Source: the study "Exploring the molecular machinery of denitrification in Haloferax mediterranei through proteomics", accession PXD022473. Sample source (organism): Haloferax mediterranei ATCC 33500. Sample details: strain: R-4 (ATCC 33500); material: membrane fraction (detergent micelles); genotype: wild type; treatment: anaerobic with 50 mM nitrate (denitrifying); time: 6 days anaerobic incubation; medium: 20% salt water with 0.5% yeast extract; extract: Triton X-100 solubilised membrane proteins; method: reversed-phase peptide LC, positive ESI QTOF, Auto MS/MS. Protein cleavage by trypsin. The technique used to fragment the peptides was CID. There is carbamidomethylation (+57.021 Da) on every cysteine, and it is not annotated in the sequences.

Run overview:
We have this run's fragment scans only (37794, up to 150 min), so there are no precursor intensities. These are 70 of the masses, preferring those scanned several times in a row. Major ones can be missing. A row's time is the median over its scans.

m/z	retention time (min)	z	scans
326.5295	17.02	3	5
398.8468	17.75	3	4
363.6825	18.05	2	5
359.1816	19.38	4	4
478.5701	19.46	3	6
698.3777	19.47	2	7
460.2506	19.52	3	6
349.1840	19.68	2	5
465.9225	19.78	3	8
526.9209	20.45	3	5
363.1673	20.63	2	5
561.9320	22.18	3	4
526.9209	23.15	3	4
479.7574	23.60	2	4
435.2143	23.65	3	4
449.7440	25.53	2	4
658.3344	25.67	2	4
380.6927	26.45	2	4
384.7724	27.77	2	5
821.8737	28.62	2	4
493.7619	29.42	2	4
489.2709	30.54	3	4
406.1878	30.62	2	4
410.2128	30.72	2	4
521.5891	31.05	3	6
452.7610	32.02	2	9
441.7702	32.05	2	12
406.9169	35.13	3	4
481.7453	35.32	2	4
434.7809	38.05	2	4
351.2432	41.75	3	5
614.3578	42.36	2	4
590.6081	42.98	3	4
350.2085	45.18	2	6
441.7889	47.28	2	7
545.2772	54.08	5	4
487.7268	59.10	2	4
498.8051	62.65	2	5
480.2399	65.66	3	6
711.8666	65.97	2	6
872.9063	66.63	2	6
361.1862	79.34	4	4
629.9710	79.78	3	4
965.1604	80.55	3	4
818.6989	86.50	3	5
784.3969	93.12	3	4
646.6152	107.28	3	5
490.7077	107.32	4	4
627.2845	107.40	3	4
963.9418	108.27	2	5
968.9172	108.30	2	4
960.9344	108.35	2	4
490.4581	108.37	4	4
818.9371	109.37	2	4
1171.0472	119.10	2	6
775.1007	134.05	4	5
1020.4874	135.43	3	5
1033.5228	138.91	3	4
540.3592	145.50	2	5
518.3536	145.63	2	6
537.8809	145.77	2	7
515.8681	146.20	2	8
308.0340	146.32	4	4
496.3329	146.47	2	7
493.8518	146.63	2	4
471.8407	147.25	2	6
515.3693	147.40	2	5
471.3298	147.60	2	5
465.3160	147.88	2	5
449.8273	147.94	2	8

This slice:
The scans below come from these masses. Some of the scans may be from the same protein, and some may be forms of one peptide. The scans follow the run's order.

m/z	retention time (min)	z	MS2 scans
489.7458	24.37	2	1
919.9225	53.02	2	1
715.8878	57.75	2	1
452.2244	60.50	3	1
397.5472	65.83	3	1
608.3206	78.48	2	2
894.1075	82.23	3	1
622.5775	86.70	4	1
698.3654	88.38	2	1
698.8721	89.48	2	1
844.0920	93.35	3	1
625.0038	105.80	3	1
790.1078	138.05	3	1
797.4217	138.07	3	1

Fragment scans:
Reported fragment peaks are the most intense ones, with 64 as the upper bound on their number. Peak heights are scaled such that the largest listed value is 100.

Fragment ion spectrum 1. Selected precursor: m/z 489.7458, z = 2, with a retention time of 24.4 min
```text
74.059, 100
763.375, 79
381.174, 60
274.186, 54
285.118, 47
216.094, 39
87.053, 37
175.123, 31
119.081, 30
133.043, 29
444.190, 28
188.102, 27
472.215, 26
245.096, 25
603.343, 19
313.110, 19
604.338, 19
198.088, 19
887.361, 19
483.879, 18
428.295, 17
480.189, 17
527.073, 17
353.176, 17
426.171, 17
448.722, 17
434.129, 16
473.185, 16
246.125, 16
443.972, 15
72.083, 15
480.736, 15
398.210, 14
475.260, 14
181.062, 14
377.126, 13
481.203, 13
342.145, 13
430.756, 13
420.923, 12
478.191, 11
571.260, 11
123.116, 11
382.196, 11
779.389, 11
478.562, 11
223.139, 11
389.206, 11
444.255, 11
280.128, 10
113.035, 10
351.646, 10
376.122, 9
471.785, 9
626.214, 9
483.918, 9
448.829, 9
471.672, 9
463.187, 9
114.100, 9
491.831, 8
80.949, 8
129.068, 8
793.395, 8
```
Call: TNCITDVR 0.75
Assignments: 72.083 [immonium V], 74.059 [a1], 133.043 [immonium C(cam)], 188.102 [a2], 198.088 [b2-18], 216.094 [b2], 274.186 [y2], 376.122 [b3], 382.196 [y6^2+], 389.206 [y3], 480.736 [precursor-18^2+], 603.343 [y5], 763.375 [y6]

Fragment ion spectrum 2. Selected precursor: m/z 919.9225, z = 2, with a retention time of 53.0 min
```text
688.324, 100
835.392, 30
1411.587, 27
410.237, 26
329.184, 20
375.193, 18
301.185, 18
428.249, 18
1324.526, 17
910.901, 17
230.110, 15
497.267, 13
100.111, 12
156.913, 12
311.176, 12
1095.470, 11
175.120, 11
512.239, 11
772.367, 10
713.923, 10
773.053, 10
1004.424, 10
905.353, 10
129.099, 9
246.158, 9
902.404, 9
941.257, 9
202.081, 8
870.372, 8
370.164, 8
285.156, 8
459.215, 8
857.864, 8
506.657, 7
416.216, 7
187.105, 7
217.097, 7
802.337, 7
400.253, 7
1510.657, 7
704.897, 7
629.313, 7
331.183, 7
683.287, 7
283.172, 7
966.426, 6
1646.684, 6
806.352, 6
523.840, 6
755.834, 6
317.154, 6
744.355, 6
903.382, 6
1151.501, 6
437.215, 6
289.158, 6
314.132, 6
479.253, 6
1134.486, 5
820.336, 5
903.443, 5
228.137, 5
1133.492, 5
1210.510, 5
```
Call: VGATVSNDEMFPDTEAR 0.99
Assignments: 175.120 [y1], 202.081 [internal-SN], 228.137 [b3], 246.158 [y2], 301.185 [a4], 311.176 [b4-18], 314.132 [internal-PDT], 329.184 [b4], 375.193 [y3], 400.253 [a5], 410.237 [b5-18], 428.249 [b5], 459.215 [y4-17], 497.267 [b6-18], 629.313 [b7], 688.324 [y6], 744.355 [b8], 755.834 [y13^2+], 806.352 [y14^2+], 835.392 [y7], 870.372 [y16^2+], 910.901 [precursor-18^2+], 966.426 [y8], 1004.424 [b10], 1095.470 [y9], 1133.492 [b11-18], 1134.486 [b11-17], 1151.501 [b11], 1210.510 [y10], 1324.526 [y11], 1411.587 [y12], 1510.657 [y13], 1646.684 [b16-18]

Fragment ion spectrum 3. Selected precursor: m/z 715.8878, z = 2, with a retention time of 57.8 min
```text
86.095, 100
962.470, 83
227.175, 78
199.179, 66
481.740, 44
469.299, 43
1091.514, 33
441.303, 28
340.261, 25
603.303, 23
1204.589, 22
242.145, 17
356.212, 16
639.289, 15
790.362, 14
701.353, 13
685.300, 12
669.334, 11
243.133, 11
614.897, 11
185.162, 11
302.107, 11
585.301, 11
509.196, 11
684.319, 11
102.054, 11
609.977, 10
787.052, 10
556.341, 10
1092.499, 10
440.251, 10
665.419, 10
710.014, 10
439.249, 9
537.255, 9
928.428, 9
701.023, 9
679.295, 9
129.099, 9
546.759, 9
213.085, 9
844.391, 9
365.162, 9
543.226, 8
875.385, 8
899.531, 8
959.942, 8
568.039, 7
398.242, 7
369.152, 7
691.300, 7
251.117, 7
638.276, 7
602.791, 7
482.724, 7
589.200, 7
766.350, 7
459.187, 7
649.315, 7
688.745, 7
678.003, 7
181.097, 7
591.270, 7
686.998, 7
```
Call: LILEPVQGEGGYR 0.50
Assignments: 86.095 [immonium L/I], 102.054 [immonium E], 199.179 [a2], 227.175 [b2], 243.133 [internal-LE], 340.261 [b3], 469.299 [b4], 481.740 [y9^2+], 537.255 [y10-18^2+], 602.791 [y11^2+], 665.419 [b6], 766.350 [y7], 962.470 [y9], 1091.514 [y10], 1204.589 [y11]

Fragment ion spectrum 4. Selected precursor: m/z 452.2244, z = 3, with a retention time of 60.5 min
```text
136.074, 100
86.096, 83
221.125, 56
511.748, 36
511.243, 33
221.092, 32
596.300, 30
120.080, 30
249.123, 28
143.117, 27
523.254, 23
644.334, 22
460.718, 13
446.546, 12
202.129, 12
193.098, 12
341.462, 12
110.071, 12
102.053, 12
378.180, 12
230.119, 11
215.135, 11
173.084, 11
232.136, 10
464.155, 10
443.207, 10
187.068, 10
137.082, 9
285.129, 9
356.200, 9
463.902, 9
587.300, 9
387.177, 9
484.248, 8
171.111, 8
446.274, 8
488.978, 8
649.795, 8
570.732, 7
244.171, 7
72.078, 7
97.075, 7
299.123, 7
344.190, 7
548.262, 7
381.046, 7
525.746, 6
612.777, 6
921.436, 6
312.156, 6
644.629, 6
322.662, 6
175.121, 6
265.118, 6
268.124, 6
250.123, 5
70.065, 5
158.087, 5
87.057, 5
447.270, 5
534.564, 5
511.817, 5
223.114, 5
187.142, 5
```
Call: YGITFEGAFHGR 0.99
Assignments: 86.096 [immonium L/I], 102.053 [immonium E], 110.071 [immonium H], 120.080 [immonium F], 136.074 [immonium Y], 143.117 [internal-GI-28], 171.111 [internal-GI], 175.121 [y1], 187.068 [internal-EG], 193.098 [a2], 221.092 [b2], 221.125 [internal-TF-28], 232.136 [y2], 249.123 [internal-TF], 250.123 [y4-17^2+], 322.662 [y6^2+], 378.180 [y7-18^2+], 446.546 [precursor-17^3+], 460.718 [y8^2+], 511.243 [y9^2+], 511.748 [y9^2+ isotope], 587.300 [y5], 596.300 [y11^2+], 644.334 [y6]

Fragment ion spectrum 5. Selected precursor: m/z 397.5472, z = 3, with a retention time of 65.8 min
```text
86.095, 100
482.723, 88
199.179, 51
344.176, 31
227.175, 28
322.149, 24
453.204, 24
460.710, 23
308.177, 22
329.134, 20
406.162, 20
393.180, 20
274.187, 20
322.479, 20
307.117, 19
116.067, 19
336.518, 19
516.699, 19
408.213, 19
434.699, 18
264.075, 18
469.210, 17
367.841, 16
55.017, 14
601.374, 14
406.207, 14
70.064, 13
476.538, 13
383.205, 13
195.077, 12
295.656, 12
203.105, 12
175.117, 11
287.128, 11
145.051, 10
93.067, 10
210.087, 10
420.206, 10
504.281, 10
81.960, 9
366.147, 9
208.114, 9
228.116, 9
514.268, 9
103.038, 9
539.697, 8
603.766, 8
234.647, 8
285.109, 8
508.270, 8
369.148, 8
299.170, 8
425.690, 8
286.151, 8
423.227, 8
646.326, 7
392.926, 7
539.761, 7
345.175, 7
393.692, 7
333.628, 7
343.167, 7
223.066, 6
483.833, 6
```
Call: LLPPLDVTER and a potassium ion in place of a proton (+37.956 Da), position not fixed by the fragments 0.75; ILPPLDVTER and a potassium ion in place of a proton (+37.956 Da), position not fixed by the fragments 0.15
Mass alone cannot separate the I and L versions.
Assignments, assuming the first: 70.064 [immonium P], 86.095 [immonium L/I], 175.117 [y1], 199.179 [a2], 203.105 [y3^2+], 227.175 [b2], 286.151 [y2-18], 287.128 [y2-17], 329.134 [y5^2+], 425.690 [y7-17^2+], 482.723 [y8^2+], 504.281 [y4]

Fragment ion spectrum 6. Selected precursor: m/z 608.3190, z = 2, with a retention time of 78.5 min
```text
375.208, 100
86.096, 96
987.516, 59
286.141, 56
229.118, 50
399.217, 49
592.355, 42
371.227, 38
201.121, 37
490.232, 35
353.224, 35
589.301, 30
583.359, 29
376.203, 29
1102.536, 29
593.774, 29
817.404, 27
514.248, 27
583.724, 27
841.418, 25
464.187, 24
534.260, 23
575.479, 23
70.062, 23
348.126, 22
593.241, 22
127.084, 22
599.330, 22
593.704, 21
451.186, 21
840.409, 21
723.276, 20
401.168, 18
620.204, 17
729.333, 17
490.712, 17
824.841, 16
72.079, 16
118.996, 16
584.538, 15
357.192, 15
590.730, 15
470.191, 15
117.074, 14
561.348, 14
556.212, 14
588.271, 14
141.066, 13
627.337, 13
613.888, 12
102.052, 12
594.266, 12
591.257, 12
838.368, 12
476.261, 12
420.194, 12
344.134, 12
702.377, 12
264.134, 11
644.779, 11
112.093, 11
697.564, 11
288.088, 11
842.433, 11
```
Call: LDGLDLVDPMK 0.99
Assignments: 70.062 [immonium P], 72.079 [immonium V], 86.096 [immonium L/I], 201.121 [a2], 229.118 [b2], 286.141 [b3], 357.192 [y3-18], 371.227 [a4], 375.208 [y3], 399.217 [b4], 401.168 [internal-DGLD], 490.232 [y4], 514.248 [b5], 589.301 [y5], 627.337 [b6], 702.377 [y6], 817.404 [y7], 841.418 [b8], 987.516 [y9], 1102.536 [y10]

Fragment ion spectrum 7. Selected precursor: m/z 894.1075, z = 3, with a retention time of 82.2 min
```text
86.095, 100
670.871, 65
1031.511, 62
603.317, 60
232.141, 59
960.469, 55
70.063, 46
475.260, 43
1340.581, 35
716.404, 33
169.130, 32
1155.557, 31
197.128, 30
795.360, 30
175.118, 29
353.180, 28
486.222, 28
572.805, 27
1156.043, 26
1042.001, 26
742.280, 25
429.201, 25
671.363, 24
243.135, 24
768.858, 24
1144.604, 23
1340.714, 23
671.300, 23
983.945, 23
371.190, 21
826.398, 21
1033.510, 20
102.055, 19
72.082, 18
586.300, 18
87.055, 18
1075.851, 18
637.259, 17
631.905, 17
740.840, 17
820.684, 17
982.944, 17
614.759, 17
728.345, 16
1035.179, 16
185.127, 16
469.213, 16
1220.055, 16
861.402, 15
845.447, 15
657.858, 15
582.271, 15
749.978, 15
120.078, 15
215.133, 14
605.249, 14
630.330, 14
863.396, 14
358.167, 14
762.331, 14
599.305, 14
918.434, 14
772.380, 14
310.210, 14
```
Call: ELQDICSEHDIPVIADEIQSGVGR 0.99
Assignments: 70.063 [immonium P], 72.082 [immonium V], 86.095 [immonium L/I], 102.055 [a1], 175.118 [y1], 185.127 [internal-IA], 197.128 [internal-PV], 232.141 [y2], 243.135 [b2], 310.210 [internal-IPV], 353.180 [b3-18], 371.190 [b3], 429.201 [internal-IADE], 475.260 [y5], 486.222 [b4], 572.805 [y11^2+], 582.271 [b5-17], 586.300 [y6-17], 599.305 [b5], 603.317 [y6], 605.249 [b10-18^2+], 670.871 [y13^2+], 716.404 [y7], 768.858 [b13^2+], 845.447 [y8], 918.434 [b16^2+], 960.469 [y9], 982.944 [b17^2+], 1031.511 [y10], 1144.604 [y11], 1155.557 [y21^2+], 1340.581 [b11], 1340.714 [y13]

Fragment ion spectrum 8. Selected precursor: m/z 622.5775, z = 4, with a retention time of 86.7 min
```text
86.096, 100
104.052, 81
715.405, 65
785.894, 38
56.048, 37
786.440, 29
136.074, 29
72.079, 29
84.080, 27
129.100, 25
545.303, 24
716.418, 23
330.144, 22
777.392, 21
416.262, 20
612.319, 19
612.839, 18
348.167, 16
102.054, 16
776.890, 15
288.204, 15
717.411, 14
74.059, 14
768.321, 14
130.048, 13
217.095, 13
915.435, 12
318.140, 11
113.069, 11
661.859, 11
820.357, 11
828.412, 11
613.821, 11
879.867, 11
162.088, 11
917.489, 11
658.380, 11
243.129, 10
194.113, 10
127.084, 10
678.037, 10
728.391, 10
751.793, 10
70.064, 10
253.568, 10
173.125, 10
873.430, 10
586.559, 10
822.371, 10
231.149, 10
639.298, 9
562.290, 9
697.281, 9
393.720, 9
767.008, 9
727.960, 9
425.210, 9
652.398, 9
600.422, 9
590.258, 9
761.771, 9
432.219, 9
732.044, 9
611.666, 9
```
Call: KFPEISGIHDVPYSMAGLEQLR 0.90
Assignments: 70.064 [immonium P], 72.079 [immonium V], 84.080 [immonium K-17], 86.096 [immonium L/I], 102.054 [immonium E], 104.052 [immonium M], 136.074 [immonium Y], 288.204 [y2], 393.720 [y7^2+], 416.262 [y3], 545.303 [y4], 612.319 [b11^2+], 658.380 [y5], 715.405 [y6], 776.890 [b14-18^2+], 777.392 [b14-17^2+], 785.894 [b14^2+], 786.440 [y7], 915.435 [b17^2+], 917.489 [y8]

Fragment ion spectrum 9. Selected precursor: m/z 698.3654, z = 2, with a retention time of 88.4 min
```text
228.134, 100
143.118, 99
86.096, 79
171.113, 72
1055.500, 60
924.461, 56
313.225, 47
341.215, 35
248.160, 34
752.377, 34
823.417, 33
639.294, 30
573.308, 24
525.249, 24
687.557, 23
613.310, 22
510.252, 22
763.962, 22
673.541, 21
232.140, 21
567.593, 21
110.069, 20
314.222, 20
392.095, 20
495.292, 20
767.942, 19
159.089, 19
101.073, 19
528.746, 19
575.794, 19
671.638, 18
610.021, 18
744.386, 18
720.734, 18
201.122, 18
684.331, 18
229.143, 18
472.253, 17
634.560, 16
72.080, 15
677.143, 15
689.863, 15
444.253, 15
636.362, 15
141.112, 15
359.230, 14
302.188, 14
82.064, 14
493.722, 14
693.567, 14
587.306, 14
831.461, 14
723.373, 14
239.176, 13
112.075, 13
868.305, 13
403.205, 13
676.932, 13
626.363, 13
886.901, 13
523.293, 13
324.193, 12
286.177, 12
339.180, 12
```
Call: GLGLMTAIEFDTK 0.99
Assignments: 86.096 [immonium L/I], 143.118 [a2], 171.113 [b2], 228.134 [b3], 248.160 [y2], 341.215 [b4], 403.205 [y7-18^2+], 472.253 [b5], 510.252 [y4], 573.308 [b6], 575.794 [y10-18^2+], 613.310 [y11^2+], 639.294 [y5], 752.377 [y6], 823.417 [y7], 924.461 [y8], 1055.500 [y9]

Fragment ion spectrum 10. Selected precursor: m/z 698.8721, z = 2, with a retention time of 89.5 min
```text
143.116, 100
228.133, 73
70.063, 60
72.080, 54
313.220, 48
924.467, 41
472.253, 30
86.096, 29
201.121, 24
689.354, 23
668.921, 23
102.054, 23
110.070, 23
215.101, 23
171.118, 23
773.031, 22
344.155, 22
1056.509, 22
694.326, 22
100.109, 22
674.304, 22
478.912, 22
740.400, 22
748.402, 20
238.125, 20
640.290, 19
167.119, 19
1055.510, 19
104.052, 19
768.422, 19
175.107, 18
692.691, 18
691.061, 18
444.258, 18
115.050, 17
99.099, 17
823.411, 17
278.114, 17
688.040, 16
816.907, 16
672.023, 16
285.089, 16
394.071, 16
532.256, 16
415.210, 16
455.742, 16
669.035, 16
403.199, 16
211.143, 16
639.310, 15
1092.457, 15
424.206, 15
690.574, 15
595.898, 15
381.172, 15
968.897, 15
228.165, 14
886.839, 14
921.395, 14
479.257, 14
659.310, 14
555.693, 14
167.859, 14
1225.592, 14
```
Call: GLGLMTAIEFDTK isolated at M+1 0.95
Assignments: 86.096 [immonium L/I], 102.054 [immonium E], 104.052 [immonium M], 143.116 [a2], 228.133 [b3], 403.199 [internal-GLMT], 472.253 [b5], 639.310 [y5], 689.354 [precursor-18^2+], 823.411 [y7], 924.467 [y8], 1055.510 [y9], 1056.509 [y9 isotope], 1225.592 [y11]

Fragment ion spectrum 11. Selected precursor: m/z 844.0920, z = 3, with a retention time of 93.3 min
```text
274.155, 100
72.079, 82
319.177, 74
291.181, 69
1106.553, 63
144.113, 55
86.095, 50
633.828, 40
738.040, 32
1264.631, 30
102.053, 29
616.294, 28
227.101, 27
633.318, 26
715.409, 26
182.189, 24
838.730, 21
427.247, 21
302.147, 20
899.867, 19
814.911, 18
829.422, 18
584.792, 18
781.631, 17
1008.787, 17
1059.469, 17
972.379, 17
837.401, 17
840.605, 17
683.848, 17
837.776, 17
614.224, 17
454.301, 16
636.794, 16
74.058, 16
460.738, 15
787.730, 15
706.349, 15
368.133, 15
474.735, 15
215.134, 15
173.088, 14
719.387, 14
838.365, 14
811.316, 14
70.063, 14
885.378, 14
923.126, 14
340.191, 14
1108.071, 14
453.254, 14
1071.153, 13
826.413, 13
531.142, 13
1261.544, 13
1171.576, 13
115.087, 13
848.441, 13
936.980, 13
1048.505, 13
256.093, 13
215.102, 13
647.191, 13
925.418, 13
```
Call: unidentified

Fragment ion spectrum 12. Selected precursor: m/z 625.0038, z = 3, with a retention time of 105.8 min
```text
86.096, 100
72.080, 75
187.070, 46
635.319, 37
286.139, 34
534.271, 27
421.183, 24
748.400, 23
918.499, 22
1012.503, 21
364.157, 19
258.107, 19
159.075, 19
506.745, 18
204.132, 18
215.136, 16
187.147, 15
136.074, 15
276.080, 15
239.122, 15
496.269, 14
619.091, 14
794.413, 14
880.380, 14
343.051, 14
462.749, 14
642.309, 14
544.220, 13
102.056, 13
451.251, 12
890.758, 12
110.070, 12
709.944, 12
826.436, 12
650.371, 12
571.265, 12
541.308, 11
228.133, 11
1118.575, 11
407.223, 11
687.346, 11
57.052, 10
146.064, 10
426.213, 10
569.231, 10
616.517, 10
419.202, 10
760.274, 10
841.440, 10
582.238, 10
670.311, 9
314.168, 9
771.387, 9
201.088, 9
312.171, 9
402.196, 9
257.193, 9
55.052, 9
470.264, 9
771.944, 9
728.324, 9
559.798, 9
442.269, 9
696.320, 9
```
Call: DAVVDAALAEGLLTLGCGK 0.90
Assignments: 72.080 [immonium V], 86.096 [immonium L/I], 102.056 [immonium E], 159.075 [a2], 187.070 [b2], 204.132 [y2], 258.107 [internal-DAA], 286.139 [b3], 314.168 [internal-VVD], 421.183 [y4], 451.251 [y9-17^2+], 534.271 [y5], 559.798 [y11^2+], 571.265 [b6], 635.319 [y6], 642.309 [b7], 748.400 [y7], 794.413 [y16^2+], 826.436 [b9], 918.499 [y9], 1012.503 [b11], 1118.575 [y11]

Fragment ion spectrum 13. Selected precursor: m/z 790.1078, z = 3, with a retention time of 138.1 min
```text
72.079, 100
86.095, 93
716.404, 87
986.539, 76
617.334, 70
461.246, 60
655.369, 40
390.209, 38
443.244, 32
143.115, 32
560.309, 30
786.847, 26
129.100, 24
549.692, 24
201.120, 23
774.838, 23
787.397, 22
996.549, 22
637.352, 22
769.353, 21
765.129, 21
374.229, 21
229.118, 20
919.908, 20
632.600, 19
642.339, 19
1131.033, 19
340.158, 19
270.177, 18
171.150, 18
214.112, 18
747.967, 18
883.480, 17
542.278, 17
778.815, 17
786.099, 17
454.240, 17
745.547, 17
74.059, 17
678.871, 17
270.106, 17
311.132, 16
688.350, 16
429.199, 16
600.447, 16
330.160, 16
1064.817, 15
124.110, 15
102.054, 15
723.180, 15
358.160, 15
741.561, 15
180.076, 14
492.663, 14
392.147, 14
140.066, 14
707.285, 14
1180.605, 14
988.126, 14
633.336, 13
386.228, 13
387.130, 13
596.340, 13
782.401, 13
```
Call: ELDLAIDLLDTAVGNVVGVAQSR 0.90
Assignments: 72.079 [immonium V], 74.059 [immonium T], 86.095 [immonium L/I], 102.054 [a1], 229.118 [internal-LD], 330.160 [a3], 358.160 [b3], 390.209 [y3], 443.244 [y4-18], 461.246 [y4], 542.278 [b5], 560.309 [y5], 617.334 [y6], 637.352 [b6-18], 655.369 [b6], 716.404 [y7], 883.480 [b8], 986.539 [y10], 996.549 [b9]

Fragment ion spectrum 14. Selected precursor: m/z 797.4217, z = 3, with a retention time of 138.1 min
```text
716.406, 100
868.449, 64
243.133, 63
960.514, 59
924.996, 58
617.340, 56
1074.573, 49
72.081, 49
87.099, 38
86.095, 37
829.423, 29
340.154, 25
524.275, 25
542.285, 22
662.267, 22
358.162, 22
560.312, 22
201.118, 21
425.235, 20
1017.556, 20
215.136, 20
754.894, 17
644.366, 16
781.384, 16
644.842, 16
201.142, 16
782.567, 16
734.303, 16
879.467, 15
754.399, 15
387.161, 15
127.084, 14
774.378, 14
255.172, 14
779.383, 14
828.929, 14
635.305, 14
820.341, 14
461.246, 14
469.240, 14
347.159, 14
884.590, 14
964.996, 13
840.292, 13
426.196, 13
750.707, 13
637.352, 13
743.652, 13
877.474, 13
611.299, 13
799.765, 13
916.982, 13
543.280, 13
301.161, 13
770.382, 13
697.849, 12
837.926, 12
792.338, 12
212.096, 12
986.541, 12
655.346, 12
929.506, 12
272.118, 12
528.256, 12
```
Compared with scan 13, this peptide measures about 21.94 Da heavier. Shared peaks include scan 13's b3, b5, y4, y5, y6, y7 and y10.
Call: ELDLAIDLLDTAVGNVVGVAQSR and a sodium ion in place of a proton (+21.982 Da), position not fixed by the fragments 0.90
Assignments: 72.081 [immonium V], 86.095 [immonium L/I], 215.136 [a2], 243.133 [b2], 340.154 [b3-18], 358.162 [b3], 461.246 [y4], 524.275 [b5-18], 542.285 [b5], 543.280 [y5-17], 560.312 [y5], 617.340 [y6], 637.352 [b6-18], 697.849 [y14^2+], 716.406 [y7], 754.399 [y15^2+], 754.894 [y15^2+ isotope], 770.382 [b7], 868.449 [y17^2+], 924.996 [y18^2+], 929.506 [y9], 960.514 [y19^2+], 986.541 [y10], 1074.573 [y21^2+]

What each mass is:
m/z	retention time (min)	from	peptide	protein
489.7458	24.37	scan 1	TNCITDVR (uncertain)	gabT, if the peptide is right
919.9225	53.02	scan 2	VGATVSNDEMFPDTEAR	gabT
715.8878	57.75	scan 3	LILEPVQGEGGYR (only a guess)	gabT, if the peptide is right
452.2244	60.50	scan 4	YGITFEGAFHGR	gabT
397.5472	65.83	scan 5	LLPPLDVTER with a potassium ion in place of a proton (+37.956 Da); the site is not settled (I or L uncertain)	gabT
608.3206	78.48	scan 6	LDGLDLVDPMK	gabT
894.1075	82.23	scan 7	ELQDICSEHDIPVIADEIQSGVGR	gabT
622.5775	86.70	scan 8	KFPEISGIHDVPYSMAGLEQLR	gabT
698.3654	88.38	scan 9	GLGLMTAIEFDTK	gabT
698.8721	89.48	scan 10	GLGLMTAIEFDTK isolated at M+1	gabT
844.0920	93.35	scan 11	unknown	-
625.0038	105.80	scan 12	DAVVDAALAEGLLTLGCGK	gabT
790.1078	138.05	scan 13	ELDLAIDLLDTAVGNVVGVAQSR	gabT
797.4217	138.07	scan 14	ELDLAIDLLDTAVGNVVGVAQSR, carrying a sodium ion in place of a proton (+21.982 Da) at an undetermined site	gabT

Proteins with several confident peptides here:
- Scans 2, 4, 5, 6, 7, 8, 9, 10, 12, 13 and 14: 9 peptides of 4-aminobutyrate aminotransferase (gabT, I3R6J3). These scans cover residues 82-92, 159-170, 187-208, 247-270, 295-311, 369-381, 385-403 and 408-440 of its 442 residues. Scans 1 and 3 may belong here too.